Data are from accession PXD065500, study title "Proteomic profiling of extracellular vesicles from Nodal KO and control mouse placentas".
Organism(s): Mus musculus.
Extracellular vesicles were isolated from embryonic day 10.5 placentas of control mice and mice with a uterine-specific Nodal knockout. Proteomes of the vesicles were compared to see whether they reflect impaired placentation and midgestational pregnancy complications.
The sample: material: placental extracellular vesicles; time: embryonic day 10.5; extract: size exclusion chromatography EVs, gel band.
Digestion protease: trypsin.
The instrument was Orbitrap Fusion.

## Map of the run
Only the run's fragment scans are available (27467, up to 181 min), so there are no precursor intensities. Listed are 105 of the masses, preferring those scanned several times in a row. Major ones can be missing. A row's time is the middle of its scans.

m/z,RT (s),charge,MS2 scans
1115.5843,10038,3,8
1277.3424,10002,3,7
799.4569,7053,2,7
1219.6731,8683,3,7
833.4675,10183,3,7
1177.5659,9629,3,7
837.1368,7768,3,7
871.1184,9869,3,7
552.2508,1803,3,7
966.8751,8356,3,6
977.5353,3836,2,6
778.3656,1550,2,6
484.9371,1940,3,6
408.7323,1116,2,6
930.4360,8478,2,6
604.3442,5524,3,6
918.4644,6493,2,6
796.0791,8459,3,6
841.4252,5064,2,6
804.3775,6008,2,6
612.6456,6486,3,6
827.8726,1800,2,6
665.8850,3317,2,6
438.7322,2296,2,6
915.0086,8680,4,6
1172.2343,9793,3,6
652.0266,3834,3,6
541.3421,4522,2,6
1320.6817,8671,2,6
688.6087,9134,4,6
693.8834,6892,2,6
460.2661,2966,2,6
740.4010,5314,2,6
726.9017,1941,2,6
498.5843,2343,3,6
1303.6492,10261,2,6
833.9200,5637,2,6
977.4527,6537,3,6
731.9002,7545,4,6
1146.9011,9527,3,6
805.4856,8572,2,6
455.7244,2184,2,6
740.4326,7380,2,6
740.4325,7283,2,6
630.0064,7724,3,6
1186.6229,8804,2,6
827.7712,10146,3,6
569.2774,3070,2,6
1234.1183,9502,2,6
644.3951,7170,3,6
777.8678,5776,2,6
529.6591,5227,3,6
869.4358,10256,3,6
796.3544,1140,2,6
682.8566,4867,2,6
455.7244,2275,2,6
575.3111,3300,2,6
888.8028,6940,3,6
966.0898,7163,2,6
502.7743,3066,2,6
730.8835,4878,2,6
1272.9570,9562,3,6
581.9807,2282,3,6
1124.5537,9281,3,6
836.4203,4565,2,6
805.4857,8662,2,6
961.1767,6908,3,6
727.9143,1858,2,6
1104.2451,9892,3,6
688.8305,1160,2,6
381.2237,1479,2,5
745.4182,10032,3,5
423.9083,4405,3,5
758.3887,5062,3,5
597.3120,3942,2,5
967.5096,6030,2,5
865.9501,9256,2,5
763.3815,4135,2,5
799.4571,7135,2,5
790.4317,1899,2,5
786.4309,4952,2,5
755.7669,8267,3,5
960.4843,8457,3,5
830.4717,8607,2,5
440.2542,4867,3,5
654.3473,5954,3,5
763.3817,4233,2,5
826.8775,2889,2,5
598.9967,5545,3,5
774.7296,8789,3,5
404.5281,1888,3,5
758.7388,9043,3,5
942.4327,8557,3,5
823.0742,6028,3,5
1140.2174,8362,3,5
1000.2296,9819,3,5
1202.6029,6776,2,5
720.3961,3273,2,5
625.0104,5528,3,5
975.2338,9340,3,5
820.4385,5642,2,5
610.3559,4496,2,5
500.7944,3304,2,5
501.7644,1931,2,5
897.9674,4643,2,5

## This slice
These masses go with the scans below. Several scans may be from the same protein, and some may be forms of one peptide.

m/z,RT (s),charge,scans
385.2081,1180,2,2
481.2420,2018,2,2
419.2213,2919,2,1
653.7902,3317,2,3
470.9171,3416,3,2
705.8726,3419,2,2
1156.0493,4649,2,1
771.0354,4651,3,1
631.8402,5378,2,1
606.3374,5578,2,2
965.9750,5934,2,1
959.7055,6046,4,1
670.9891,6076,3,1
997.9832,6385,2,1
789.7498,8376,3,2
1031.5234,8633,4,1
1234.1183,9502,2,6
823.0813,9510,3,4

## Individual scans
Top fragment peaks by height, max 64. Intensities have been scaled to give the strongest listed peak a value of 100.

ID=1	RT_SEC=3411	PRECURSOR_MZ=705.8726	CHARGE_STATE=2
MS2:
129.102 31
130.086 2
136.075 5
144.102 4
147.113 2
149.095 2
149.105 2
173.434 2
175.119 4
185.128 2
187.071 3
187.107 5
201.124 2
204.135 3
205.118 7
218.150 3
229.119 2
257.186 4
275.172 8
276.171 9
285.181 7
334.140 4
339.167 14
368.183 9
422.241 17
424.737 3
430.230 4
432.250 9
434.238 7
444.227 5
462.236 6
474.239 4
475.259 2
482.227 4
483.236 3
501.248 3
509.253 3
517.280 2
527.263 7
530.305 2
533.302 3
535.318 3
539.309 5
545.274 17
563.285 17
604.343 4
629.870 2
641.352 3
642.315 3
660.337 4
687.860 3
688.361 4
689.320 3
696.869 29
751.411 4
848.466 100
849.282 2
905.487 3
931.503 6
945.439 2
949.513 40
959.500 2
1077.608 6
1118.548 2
Identified fragments:
175.119 y1 +R
276.171 y2 +T
434.238 y4 +AS
533.302 y5 +V
604.343 y6 +A
751.411 y7 +F
848.466 y8 +P
424.737 y8^2
949.513 y9 +T
475.259 y9^2
1077.608 y10 +K
539.309 y10^2
641.352 y12^2 +GF
187.071 b2 +EG
334.140 b3 +F
462.236 b4 +K
563.285 b5 +T
660.337 b6 +P
931.503 y9-H2O
530.305 y10-H2O^2
444.227 b4-H2O
545.274 b5-H2O
959.500 b9-H2O
1118.548 b11-NH3
696.869 prec-H2O^2
Top candidate: EGFKTPFAVASTR (99%)

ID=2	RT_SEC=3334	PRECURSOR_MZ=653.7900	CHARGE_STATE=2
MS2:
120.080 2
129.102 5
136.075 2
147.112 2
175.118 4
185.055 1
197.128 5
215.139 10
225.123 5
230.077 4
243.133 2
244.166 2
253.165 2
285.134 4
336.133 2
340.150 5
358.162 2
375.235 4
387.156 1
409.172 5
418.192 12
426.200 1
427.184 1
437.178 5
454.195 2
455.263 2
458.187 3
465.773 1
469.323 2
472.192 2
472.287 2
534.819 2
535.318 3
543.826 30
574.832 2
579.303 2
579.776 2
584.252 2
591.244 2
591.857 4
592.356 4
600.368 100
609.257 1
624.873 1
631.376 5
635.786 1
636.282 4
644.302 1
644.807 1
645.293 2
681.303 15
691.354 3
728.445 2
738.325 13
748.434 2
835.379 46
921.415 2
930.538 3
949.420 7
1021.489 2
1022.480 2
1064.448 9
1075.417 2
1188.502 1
Identified fragments:
175.118 y1 +R
336.133 y2 +C[+58.0055]
437.178 y3 +T
584.252 y4 +F
681.303 y5 +P
738.325 y6 +G
835.379 y7 +P
418.192 y7^2
949.420 y8 +N
1064.448 y9 +D
243.133 b2 +EL
358.162 b3 +D
225.123 b2-H2O
340.150 b3-H2O
454.195 b4-H2O
609.257 b6-NH3
215.139 a2
230.077 internal DN
120.080 F immonium
Top candidate: ELDNPGPFTC[+58.0055]R (90%)

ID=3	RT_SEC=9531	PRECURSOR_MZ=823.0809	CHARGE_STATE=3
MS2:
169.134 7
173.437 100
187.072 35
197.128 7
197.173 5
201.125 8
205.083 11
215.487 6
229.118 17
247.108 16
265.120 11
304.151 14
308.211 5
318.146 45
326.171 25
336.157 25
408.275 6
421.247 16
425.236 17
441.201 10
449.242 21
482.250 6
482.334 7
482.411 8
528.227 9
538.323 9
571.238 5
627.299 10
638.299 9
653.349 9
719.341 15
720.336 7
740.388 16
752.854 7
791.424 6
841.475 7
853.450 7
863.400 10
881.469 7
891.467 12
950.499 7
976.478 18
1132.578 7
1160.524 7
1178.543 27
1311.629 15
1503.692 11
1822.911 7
Identified fragments:
205.083 y2 +EG
304.151 y3 +V
841.475 y8
265.120 b2 +YT
336.157 b3 +A
449.242 b4 +L
891.467 b8
1311.629 b12
1822.911 b17
187.072 y2-H2O
247.108 b2-H2O
318.146 b3-H2O
421.247 a4
326.171 internal PVE
425.236 internal PVEV
441.201 internal DPVE
538.323 internal PVEVI
719.341 internal PPFTFE
720.336 internal PPFTFE isotope
Top candidate: YTALPPFTFESGISDPVEVIVEG (90%)

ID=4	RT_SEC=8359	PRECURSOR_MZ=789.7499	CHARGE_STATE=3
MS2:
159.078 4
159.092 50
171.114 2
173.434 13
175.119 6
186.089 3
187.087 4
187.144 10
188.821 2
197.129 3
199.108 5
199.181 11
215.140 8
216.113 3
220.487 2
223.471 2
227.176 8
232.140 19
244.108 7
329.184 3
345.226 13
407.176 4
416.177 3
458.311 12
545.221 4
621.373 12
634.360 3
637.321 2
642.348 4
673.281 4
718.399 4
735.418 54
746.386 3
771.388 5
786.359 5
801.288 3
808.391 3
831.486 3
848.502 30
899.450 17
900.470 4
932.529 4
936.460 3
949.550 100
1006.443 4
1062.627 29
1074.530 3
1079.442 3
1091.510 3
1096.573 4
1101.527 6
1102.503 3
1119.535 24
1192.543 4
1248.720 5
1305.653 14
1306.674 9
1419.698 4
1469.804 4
Identified fragments:
175.119 y1 +R
232.140 y2 +G
345.226 y3 +L
458.311 y4 +L
621.373 y5 +Y
735.418 y6 +N
848.502 y7 +I
949.550 y8 +T
1062.627 y9 +I
1248.720 y10 +W
227.176 b2 +II
642.348 b6
771.388 b7 +E
899.450 b9 +GA
1119.535 b11 +YG
932.529 y8-NH3
1101.527 b11-H2O
1102.503 b11-NH3
199.181 a2
159.078 internal TG
171.114 internal LG
186.089 internal GQ
187.144 internal IT-CO
197.129 internal IT-H2O
215.140 internal IT
216.113 internal GW-CO
244.108 internal GW
329.184 internal TIN
407.176 internal YGW
416.177 internal TGQE
159.092 W immonium
Top candidate: IITGQEEGAYGWITINYLLGR (99%)

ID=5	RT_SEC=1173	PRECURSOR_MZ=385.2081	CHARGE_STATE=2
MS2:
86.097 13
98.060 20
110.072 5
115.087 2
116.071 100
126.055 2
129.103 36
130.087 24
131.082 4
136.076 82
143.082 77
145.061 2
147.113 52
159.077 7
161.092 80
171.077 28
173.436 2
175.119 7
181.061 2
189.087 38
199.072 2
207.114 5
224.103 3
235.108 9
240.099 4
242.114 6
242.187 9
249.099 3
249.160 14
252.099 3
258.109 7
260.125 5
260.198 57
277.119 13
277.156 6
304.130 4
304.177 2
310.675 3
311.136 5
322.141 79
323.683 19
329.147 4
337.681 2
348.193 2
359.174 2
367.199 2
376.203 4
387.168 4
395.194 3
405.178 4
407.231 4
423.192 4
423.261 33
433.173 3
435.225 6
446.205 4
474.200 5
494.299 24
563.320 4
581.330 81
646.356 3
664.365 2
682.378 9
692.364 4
Identified fragments:
147.113 y1 +K
260.198 y2 +L
423.261 y3 +Y
494.299 y4 +A
581.330 y5 +S
682.378 y6 +T
189.087 b2 +ST
129.103 y1-H2O
130.087 y1-NH3
242.187 y2-H2O
563.320 y5-H2O
664.365 y6-H2O
171.077 b2-H2O
258.109 b3-H2O
329.147 b4-H2O
161.092 a2
376.203 prec-H2O^2
131.082 internal SA-CO
159.077 internal SA
207.114 internal AY-CO
235.108 internal AY
242.114 internal TSA-H2O
249.160 internal YL-CO
260.125 internal TSA
277.156 internal YL
304.130 internal SAY-H2O
322.141 internal SAY
348.193 internal AYL
423.192 internal TSAY
435.225 internal SAYL
86.097 L/I immonium
136.076 Y immonium
Top candidate: STSAYLK (99%)

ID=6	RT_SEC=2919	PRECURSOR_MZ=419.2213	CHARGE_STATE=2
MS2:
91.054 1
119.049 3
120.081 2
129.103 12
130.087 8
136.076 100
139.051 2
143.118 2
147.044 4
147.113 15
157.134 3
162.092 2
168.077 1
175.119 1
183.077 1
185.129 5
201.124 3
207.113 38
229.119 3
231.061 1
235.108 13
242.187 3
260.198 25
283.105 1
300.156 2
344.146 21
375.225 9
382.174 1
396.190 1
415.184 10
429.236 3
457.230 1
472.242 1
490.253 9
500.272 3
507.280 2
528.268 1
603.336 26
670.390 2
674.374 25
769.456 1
Identified fragments:
147.113 y1 +K
260.198 y2 +I
375.225 y3 +D
603.336 y5 +VE
674.374 y6 +A
235.108 b2 +YA
129.103 y1-H2O
130.087 y1-NH3
242.187 y2-H2O
207.113 a2
201.124 internal VE-CO
229.119 internal VE
300.156 internal AVE
344.146 internal VED
415.184 internal AVED
457.230 internal VEDI
136.076 Y immonium
Top candidate: YAVEDIK (99%)

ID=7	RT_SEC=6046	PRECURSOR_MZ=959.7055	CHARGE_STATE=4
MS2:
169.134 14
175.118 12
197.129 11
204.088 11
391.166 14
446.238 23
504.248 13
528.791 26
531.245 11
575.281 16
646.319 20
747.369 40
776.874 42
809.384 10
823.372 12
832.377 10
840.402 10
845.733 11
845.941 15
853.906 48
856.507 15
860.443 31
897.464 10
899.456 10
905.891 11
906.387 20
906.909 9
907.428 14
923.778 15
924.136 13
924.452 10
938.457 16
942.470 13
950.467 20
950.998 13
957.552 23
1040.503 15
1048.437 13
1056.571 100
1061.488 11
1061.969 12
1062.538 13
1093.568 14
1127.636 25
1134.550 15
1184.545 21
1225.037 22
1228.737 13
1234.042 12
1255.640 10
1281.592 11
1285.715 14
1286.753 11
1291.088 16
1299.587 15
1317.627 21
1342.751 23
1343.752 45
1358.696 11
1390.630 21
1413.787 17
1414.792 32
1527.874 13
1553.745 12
Identified fragments:
175.118 y1 +R
446.238 y4 +PSS
575.281 y5 +E
646.319 y6 +A
747.369 y7 +T
860.443 y8 +L
1056.571 y10 +PV
528.791 y10^2
1127.636 y11 +A
1255.640 y12 +Q
531.245 b4
1048.437 b8
1061.488 b17^2
1234.042 b20^2 +DET
942.470 y9-NH3
1225.037 b20-H2O^2
1281.592 b21-H2O^2
Top candidate: YMHVWSEDSKPVELM(+15.99)WSDETLQAPVLTAEPSSR with an M+1 precursor (85%)

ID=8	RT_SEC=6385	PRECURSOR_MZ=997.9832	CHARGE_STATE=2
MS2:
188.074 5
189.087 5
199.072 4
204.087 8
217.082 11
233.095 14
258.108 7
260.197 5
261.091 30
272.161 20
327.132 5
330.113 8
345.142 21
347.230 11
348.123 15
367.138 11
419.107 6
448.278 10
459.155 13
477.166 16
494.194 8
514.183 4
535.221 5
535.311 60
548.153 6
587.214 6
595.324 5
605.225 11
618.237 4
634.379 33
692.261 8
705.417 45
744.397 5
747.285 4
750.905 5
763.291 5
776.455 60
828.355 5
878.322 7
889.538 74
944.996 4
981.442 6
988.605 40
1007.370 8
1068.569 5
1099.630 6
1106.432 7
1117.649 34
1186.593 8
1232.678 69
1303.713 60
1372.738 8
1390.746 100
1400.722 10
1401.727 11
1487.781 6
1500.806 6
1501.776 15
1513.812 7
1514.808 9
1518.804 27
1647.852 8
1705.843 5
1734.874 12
Identified fragments:
260.197 y2 +LK
347.230 y3 +S
448.278 y4 +T
535.311 y5 +S
634.379 y6 +V
705.417 y7 +A
776.455 y8 +A
889.538 y9 +L
988.605 y10 +V
1117.649 y11 +E
1232.678 y12 +D
1303.713 y13 +A
1390.746 y14 +S
1518.804 y15 +Q
1647.852 y16 +E
1734.874 y17 +S
261.091 b2 +ME
348.123 b3 +S
477.166 b4 +E
605.225 b5 +Q
692.261 b6 +S
763.291 b7 +A
878.322 b8 +D
1007.370 b9 +E
1106.432 b10 +V
1099.630 y11-H2O
1372.738 y14-H2O
1500.806 y15-H2O
1501.776 y15-NH3
750.905 y15-H2O^2
330.113 b3-H2O
459.155 b4-H2O
587.214 b5-H2O
233.095 a2
189.087 internal ST
199.072 internal ES-H2O
217.082 internal ES
258.108 internal EQ
327.132 internal SEQ-H2O
345.142 internal SEQ
Top candidate: MESEQSADEVLAAVSTSLK (99%)

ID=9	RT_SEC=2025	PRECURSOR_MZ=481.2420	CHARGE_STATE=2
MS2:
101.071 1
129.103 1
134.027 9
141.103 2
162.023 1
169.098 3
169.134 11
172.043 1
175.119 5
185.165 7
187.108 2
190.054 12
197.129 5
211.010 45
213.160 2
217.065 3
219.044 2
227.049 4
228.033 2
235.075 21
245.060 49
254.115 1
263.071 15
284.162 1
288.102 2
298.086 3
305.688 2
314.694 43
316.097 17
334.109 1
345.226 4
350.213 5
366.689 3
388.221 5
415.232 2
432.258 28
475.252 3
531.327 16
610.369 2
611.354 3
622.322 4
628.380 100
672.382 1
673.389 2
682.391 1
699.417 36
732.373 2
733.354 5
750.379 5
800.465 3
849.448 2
Identified fragments:
175.119 y1 +R
345.226 y3 +GL
432.258 y4 +S
531.327 y5 +V
628.380 y6 +P
314.694 y6^2
699.417 y7 +A
350.213 y7^2
800.465 y8 +T
263.071 b2 +C[+58.0055]T
334.109 b3 +A
415.232 y4-NH3
610.369 y6-H2O
611.354 y6-NH3
305.688 y6-H2O^2
682.391 y7-NH3
245.060 b2-H2O
316.097 b3-H2O
134.027 a1
235.075 a2
141.103 internal AP-CO
169.098 internal AP
169.134 internal PV-CO
187.108 internal VS
197.129 internal PV
284.162 internal PVS
Top candidate: C[+58.0055]TAPVSGLR (90%)

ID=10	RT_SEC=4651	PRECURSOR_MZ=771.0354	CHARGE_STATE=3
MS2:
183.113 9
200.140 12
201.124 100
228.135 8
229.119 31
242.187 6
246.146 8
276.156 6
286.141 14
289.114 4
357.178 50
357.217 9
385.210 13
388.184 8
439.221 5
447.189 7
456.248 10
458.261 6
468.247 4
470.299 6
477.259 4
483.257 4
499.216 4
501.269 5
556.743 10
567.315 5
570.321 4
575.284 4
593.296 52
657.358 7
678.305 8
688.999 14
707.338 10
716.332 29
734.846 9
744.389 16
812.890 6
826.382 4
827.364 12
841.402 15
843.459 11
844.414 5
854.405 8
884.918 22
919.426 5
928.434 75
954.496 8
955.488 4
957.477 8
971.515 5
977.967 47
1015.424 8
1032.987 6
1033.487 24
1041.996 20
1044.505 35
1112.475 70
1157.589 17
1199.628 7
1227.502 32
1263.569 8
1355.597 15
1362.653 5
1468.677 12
Identified fragments:
276.156 y2 +EK
439.221 y3 +Y
593.296 y5 +PG
707.338 y6 +N
854.405 y7 +F
1015.424 y8 +C[+58.0055]
1112.475 y9 +P
556.743 y9^2
1227.502 y10 +D
1355.597 y11 +K
678.305 y11^2
1468.677 y12 +L
734.846 y12^2
812.890 y14^2 +GV
841.402 y15^2 +G
884.918 y16^2 +S
928.434 y17^2 +S
977.967 y18^2 +V
1041.996 y19^2 +Q
229.119 b2 +DI
357.178 b3 +Q
456.248 b4 +V
1199.628 b12
575.284 y5-H2O
919.426 y17-H2O^2
1032.987 y19-H2O^2
1033.487 y19-NH3^2
201.124 a2
200.140 internal QV-CO
228.135 internal QV
242.187 internal LK
289.114 internal SSGG
357.217 internal LKD
447.189 internal PGYE
Top candidate: DIQVSSGGVLKDPC[+58.0055]FNPGYEK (90%)

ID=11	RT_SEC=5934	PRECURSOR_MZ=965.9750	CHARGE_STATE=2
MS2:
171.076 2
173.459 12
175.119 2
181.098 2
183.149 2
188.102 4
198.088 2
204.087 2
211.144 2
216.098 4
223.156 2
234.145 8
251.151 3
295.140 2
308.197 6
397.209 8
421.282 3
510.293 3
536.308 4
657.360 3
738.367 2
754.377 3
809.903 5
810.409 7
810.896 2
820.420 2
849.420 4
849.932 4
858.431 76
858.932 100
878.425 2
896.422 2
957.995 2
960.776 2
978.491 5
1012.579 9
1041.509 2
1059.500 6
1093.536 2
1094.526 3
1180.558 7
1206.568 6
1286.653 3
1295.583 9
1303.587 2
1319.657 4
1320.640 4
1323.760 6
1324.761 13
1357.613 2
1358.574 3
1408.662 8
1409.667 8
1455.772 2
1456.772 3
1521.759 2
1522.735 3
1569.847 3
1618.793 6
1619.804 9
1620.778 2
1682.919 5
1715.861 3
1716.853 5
Identified fragments:
234.145 y2 +SK
397.209 y3 +Y
510.293 y4 +L
657.360 y5 +F
820.420 y6 +Y
978.491 y8 +GT
1180.558 y10 +SD
1295.583 y11 +D
1408.662 y12 +L
1521.759 y13 +I
1618.793 y14 +P
809.903 y14^2
1715.861 y15 +P
858.431 y15^2
216.098 b2 +NT
849.420 y15-H2O^2
198.088 b2-H2O
295.140 b3-H2O
188.102 a2
308.197 internal PPI
421.282 internal PPIL
536.308 internal PPILD
810.409 y14^2 isotope
849.932 y15-H2O^2 isotope
858.932 y15^2 isotope
1409.667 y12 isotope
1619.804 y14 isotope
1716.853 y15 isotope
Top candidate: NTPPILDSDGTYFLYSK (99%)

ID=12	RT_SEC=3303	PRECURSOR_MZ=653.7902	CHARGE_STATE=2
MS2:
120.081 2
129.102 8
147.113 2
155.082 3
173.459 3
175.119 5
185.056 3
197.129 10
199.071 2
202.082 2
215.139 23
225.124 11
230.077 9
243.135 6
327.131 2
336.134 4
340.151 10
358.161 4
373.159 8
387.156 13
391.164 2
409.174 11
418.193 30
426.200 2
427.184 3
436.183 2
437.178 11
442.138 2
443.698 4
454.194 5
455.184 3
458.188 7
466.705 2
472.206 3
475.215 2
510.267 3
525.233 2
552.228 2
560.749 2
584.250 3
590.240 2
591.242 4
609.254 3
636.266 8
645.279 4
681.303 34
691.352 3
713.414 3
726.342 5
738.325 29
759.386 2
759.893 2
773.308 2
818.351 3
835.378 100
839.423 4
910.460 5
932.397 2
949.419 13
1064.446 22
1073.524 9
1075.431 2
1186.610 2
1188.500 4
Same precursor as scan 2. Recurring here: scan 2's y3, y4, y5, y6, y7, y7^2, y8 and y9.
Identified fragments:
175.119 y1 +R
336.134 y2 +C[+58.0055]
437.178 y3 +T
584.250 y4 +F
681.303 y5 +P
738.325 y6 +G
835.378 y7 +P
418.193 y7^2
949.419 y8 +N
475.215 y8^2
1064.446 y9 +D
243.135 b2 +EL
358.161 b3 +D
472.206 b4 +N
818.351 y7-NH3
932.397 y8-NH3
466.705 y8-NH3^2
225.124 b2-H2O
340.151 b3-H2O
454.194 b4-H2O
552.228 b5-NH3
609.254 b6-NH3
215.139 a2
645.279 prec-NH3^2
155.082 internal PG
202.082 internal DN-CO
230.077 internal DN
327.131 internal DNP
120.081 F immonium
Top candidate: ELDNPGPFTC[+58.0055]R (90%)

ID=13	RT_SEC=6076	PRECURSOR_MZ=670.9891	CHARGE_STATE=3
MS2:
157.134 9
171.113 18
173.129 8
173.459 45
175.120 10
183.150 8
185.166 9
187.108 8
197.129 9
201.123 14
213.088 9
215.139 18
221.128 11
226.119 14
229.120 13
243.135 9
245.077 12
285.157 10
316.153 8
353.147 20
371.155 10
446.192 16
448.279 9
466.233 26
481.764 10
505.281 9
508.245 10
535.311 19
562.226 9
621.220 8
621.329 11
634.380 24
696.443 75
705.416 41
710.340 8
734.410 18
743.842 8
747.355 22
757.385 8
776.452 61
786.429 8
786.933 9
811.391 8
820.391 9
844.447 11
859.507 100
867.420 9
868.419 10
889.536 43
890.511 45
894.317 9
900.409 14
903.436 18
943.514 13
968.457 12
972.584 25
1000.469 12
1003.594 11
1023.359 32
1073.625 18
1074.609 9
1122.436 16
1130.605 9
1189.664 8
Compared with scan 8, the neutral mass is about 15.99 Da heavier. Recurring here: that scan's y4, y5, y6, y7, y8 and y9. Moved by the same mass: scan 8's b5 to 621.220, b8 to 894.317, b9 to 1023.359, b10 to 1122.436.
Identified fragments:
448.279 y4
535.311 y5 +S
634.380 y6 +V
705.416 y7 +A
776.452 y8 +A
889.536 y9 +L
621.220 b5
894.317 b8 +SAD
1023.359 b9 +E
1122.436 b10 +V
213.088 b2-CH4SO
Top candidate: M(+15.99)ESEQSADEVLAAVSTSLK (99%)

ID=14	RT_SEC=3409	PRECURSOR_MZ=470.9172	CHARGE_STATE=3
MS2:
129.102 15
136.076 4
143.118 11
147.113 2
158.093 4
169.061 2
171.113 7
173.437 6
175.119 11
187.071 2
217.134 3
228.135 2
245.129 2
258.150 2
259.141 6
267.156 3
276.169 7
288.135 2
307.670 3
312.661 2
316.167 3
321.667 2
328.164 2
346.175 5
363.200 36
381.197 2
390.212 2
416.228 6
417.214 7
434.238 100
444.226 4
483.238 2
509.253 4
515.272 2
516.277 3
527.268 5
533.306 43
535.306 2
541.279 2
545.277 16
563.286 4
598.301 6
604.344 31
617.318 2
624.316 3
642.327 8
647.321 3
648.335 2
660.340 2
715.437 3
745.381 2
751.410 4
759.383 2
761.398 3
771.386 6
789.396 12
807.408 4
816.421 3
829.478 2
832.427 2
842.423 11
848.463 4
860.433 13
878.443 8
Same neutral mass as scan 1, in a different charge state and at about the same time. Shared peaks include that scan's b6, y1, y2, y4, y5, y6, y7 and y8.
Identified fragments:
175.119 y1 +R
276.169 y2 +T
363.200 y3 +S
434.238 y4 +A
533.306 y5 +V
267.156 y5^2
604.344 y6 +A
751.410 y7 +F
848.463 y8 +P
187.071 b2 +EG
563.286 b5 +FKT
660.340 b6 +P
807.408 b7 +F
878.443 b8 +A
158.093 y1-NH3
259.141 y2-NH3
346.175 y3-NH3
416.228 y4-H2O
417.214 y4-NH3
516.277 y5-NH3
169.061 b2-H2O
444.226 b4-H2O
545.277 b5-H2O
642.327 b6-H2O
321.667 b6-H2O^2
789.396 b7-H2O
860.433 b8-H2O
143.118 internal AV-CO
171.113 internal AV
217.134 internal PF-CO
245.129 internal PF
258.150 internal VAS
316.167 internal PFA
Top candidate: EGFKTPFAVASTR (99%)

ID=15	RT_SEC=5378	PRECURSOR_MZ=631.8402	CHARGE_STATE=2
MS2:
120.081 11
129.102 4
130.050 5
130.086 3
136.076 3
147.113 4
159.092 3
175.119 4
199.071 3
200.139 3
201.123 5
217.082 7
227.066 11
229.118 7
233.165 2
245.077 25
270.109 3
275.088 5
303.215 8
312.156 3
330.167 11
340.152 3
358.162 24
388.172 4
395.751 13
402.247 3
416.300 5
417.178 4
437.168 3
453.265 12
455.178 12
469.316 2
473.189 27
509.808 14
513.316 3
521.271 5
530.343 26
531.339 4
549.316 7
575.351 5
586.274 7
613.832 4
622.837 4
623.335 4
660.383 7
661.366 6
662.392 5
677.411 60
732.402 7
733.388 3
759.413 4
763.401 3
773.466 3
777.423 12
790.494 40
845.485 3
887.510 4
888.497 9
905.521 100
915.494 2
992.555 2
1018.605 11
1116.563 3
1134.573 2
Identified fragments:
147.113 y1 +K
303.215 y2 +R
530.343 y4 +LN
661.366 y5 +M
888.497 y7 +NL
1116.563 b9
129.102 y1-H2O
130.086 y1-NH3
513.316 y4-NH3
622.837 prec-H2O^2
623.335 prec-NH3^2
531.339 y4 isotope
Top candidate: M(+15.99)LNNLMLNRK (85%)

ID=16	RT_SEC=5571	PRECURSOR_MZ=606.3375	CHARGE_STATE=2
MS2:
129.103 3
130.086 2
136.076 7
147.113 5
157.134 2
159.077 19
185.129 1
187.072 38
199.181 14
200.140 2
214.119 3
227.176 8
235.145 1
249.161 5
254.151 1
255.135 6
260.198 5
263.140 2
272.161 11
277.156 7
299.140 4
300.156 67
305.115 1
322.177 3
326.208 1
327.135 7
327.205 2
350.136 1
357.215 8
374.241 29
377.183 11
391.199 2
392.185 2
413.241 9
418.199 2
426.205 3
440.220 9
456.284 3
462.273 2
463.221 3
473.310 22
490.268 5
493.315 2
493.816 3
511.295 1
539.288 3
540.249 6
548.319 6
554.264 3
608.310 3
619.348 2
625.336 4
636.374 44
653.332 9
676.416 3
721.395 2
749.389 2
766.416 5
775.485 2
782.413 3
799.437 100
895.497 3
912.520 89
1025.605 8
Identified fragments:
147.113 y1 +K
260.198 y2 +L
374.241 y3 +N
473.310 y4 +V
636.374 y5 +Y
799.437 y6 +Y
912.520 y7 +L
1025.605 y8 +I
187.072 b2 +DA
300.156 b3 +I
413.241 b4 +L
129.103 y1-H2O
130.086 y1-NH3
357.215 y3-NH3
456.284 y4-NH3
619.348 y5-NH3
782.413 y6-NH3
895.497 y7-NH3
159.077 a2
272.161 a3
157.134 internal AI-CO
185.129 internal AI
199.181 internal IL-CO
214.119 internal VN
227.176 internal IL
235.145 internal YV-CO
249.161 internal LY-CO
263.140 internal YV
277.156 internal LY
299.140 internal YY-CO
327.135 internal YY
327.205 internal VNL
377.183 internal YVN
426.205 internal YYV
440.220 internal LYY
490.268 internal YVNL
539.288 internal LYYV
540.249 internal YYVN
136.076 Y immonium
Top candidate: DAILYYVNLK (99%)

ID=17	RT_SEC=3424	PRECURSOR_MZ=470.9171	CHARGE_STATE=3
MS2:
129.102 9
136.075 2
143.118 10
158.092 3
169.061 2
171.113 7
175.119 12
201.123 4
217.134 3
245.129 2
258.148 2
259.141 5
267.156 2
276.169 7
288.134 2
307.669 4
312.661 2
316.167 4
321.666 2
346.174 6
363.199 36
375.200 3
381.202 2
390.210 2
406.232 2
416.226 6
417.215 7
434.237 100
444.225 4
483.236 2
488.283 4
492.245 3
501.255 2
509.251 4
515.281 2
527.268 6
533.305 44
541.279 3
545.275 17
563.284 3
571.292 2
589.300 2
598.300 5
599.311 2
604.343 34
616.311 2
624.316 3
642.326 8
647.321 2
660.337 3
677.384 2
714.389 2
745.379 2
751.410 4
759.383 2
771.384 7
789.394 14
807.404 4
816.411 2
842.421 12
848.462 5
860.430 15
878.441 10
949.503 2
Same precursor as scan 14 and at about the same time. Recurring here: that scan's y2, y3, y4, y5, y5^2, y6, y7 and y8.
Identified fragments:
175.119 y1 +R
276.169 y2 +T
363.199 y3 +S
434.237 y4 +A
533.305 y5 +V
267.156 y5^2
604.343 y6 +A
751.410 y7 +F
848.462 y8 +P
949.503 y9 +T
563.284 b5
660.337 b6 +P
807.404 b7 +F
878.441 b8 +A
158.092 y1-NH3
259.141 y2-NH3
346.174 y3-NH3
416.226 y4-H2O
169.061 b2-H2O
444.225 b4-H2O
545.275 b5-H2O
642.326 b6-H2O
321.666 b6-H2O^2
789.394 b7-H2O
860.430 b8-H2O
143.118 internal AV-CO
171.113 internal AV
217.134 internal PF-CO
245.129 internal PF
258.148 internal VAS
316.167 internal PFA
417.215 internal TPFA
Top candidate: EGFKTPFAVASTR (99%)

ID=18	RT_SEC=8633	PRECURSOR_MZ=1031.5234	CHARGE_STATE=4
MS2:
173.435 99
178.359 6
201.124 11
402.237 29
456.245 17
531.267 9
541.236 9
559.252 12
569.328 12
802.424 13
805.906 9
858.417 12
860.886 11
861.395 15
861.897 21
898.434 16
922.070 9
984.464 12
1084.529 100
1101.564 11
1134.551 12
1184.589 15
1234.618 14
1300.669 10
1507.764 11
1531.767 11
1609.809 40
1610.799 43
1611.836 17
Identified fragments:
402.237 y4
984.464 y9
1609.809 y15
898.434 y16^2 +W
1084.529 y20^2
1184.589 y22^2 +TV
201.124 b2 +TV
802.424 b8
456.245 b5-H2O
569.328 b6-H2O
559.252 internal PSSTW
1610.799 y15 isotope
Top candidate: TVSSVLQSGFYSLSSLVTVPSSTWPSQTVIC[+58.0055]NVAHPASK (60%)

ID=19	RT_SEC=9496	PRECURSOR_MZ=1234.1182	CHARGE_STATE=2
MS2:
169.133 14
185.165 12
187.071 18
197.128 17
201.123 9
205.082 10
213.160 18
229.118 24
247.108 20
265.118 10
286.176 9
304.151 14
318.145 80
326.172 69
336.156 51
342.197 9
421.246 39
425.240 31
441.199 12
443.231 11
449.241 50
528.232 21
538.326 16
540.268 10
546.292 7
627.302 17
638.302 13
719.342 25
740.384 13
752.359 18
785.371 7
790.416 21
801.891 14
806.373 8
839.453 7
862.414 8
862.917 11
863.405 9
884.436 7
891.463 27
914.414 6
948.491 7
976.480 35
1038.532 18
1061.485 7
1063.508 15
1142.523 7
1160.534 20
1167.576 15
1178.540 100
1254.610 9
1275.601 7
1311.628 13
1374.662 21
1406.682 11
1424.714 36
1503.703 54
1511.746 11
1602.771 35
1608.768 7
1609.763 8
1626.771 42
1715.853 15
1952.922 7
The same neutral mass as scan 3, at another charge. Shared peaks include scan 3's b2, b3, b4, b8, b12, y2 and y3.
Identified fragments:
205.082 y2 +EG
304.151 y3 +V
265.118 b2 +YT
336.156 b3 +A
449.241 b4 +L
546.292 b5 +P
790.416 b7 +PF
891.463 b8 +T
1038.532 b9 +F
1167.576 b10 +E
1254.610 b11 +S
1311.628 b12 +G
1424.714 b13 +I
1511.746 b14 +S
1626.771 b15 +D
187.071 y2-H2O
247.108 b2-H2O
318.145 b3-H2O
1608.768 b15-H2O
421.246 a4
286.176 internal TAL
326.172 internal PVE
342.197 internal EVI
425.240 internal PVEV
441.199 internal DPVE
443.231 internal PPFT
538.326 internal PVEVI
719.342 internal PPFTFE
1609.763 b15-H2O isotope
Top candidate: YTALPPFTFESGISDPVEVIVEG (99%)

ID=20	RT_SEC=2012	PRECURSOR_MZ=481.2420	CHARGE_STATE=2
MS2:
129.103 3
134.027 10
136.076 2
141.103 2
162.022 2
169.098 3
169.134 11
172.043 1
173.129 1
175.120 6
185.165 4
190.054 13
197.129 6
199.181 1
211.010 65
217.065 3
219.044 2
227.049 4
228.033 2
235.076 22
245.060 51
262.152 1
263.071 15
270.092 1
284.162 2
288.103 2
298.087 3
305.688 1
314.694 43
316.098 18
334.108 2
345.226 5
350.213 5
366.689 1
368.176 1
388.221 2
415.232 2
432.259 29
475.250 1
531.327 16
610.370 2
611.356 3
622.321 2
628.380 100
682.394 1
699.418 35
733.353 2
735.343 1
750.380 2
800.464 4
The same precursor as scan 9 and at about the same time. Recurring here: scan 9's y3, y4, y5, y6, y6^2, y7, y7^2 and y8.
Identified fragments:
175.120 y1 +R
345.226 y3 +GL
432.259 y4 +S
531.327 y5 +V
628.380 y6 +P
314.694 y6^2
699.418 y7 +A
350.213 y7^2
800.464 y8 +T
263.071 b2 +C[+58.0055]T
334.108 b3 +A
415.232 y4-NH3
610.370 y6-H2O
611.356 y6-NH3
305.688 y6-H2O^2
682.394 y7-NH3
245.060 b2-H2O
316.098 b3-H2O
134.027 a1
235.076 a2
141.103 internal AP-CO
169.098 internal AP
169.134 internal PV-CO
197.129 internal PV
284.162 internal PVS
Top candidate: C[+58.0055]TAPVSGLR (90%)

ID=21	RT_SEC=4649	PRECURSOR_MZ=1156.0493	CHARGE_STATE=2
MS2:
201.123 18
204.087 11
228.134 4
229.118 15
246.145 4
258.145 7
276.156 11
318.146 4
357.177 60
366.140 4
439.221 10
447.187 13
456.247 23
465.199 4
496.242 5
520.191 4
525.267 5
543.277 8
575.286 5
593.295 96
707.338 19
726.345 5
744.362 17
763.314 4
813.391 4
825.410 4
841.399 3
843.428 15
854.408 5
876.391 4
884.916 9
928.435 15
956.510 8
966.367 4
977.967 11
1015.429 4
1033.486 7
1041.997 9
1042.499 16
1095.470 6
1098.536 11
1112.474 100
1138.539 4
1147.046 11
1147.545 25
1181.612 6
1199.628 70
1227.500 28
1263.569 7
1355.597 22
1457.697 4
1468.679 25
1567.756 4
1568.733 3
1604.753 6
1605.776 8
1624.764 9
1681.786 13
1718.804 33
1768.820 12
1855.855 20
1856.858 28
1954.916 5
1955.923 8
The same neutral mass as scan 10, at another charge and at about the same time. The peaks in common include scan 10's y10, y11, y12, y15^2, y16^2, y17^2, y18^2 and y19^2.
Identified fragments:
276.156 y2 +EK
439.221 y3 +Y
496.242 y4 +G
593.295 y5 +P
707.338 y6 +N
854.408 y7 +F
1015.429 y8 +C[+58.0055]
1112.474 y9 +P
1227.500 y10 +D
1355.597 y11 +K
1468.679 y12 +L
1567.756 y13 +V
1624.764 y14 +G
1681.786 y15 +G
841.399 y15^2
1768.820 y16 +S
884.916 y16^2
1855.855 y17 +S
928.435 y17^2
1954.916 y18 +V
977.967 y18^2
1041.997 y19^2 +Q
1098.536 y20^2 +I
229.118 b2 +DI
357.177 b3 +Q
456.247 b4 +V
543.277 b5 +S
744.362 b8 +SGG
843.428 b9 +V
956.510 b10 +L
1199.628 b12 +KD
1457.697 b14 +PC[+58.0055]
1604.753 b15 +F
1718.804 b16 +N
258.145 y2-H2O
575.286 y5-H2O
1033.486 y19-NH3^2
525.267 b5-H2O
726.345 b8-H2O
825.410 b9-H2O
1181.612 b12-H2O
201.123 a2
1147.046 prec-H2O^2
1147.545 prec-NH3^2
228.134 internal QV
318.146 internal PGY
447.187 internal PGYE
520.191 internal PC[+58.0055]FN
1042.499 y19^2 isotope
1605.776 b15 isotope
1856.858 y17 isotope
1955.923 y18 isotope
Top candidate: DIQVSSGGVLKDPC[+58.0055]FNPGYEK (90%)

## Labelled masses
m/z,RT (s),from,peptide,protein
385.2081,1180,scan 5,STSAYLK,A1bg
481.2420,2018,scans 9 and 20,C[+58.0055]TAPVSGLR,A1bg
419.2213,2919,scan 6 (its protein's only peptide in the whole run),YAVEDIK,Slc3a1 (rests on one peptide)
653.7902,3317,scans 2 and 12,ELDNPGPFTC[+58.0055]R,A1bg
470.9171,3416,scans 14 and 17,EGFKTPFAVASTR,A1bg
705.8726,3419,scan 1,EGFKTPFAVASTR,A1bg
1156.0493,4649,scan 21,DIQVSSGGVLKDPC[+58.0055]FNPGYEK,Entpd1
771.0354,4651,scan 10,DIQVSSGGVLKDPC[+58.0055]FNPGYEK,Entpd1
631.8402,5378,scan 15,M(+15.99)LNNLMLNRK,Mki67
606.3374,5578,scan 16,DAILYYVNLK,A1bg
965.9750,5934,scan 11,NTPPILDSDGTYFLYSK,Ig gamma-3 chain C region (P03987)
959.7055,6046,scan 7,YMHVWSEDSKPVELM(+15.99)WSDETLQAPVLTAEPSSR with an M+1 precursor,A1bg
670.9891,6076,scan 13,M(+15.99)ESEQSADEVLAAVSTSLK,Entpd1
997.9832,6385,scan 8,MESEQSADEVLAAVSTSLK,Entpd1
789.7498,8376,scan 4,IITGQEEGAYGWITINYLLGR,Entpd1
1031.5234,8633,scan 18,TVSSVLQSGFYSLSSLVTVPSSTWPSQTVIC[+58.0055]NVAHPASK (uncertain),"Ig gamma-3 chain C region (P03987), if the peptide is right"
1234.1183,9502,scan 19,YTALPPFTFESGISDPVEVIVEG,A1bg
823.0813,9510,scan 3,YTALPPFTFESGISDPVEVIVEG,A1bg

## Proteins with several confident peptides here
- Scans 1, 2, 3, 5, 7, 9, 12, 14, 16, 17, 19 and 20: 7 peptides of Alpha-1B-glycoprotein (A1bg, Q19LI2). These scans cover residues 273-293, 299-331, 343-351, 455-474 and 490-512 of its 512 residues.
- Scans 4, 8, 10, 13 and 21: 3 peptides of Ectonucleoside triphosphate diphosphohydrolase 1 (Entpd1, P55772). These scans cover residues 139-157, 168-188 and 268-288 of its 510 residues.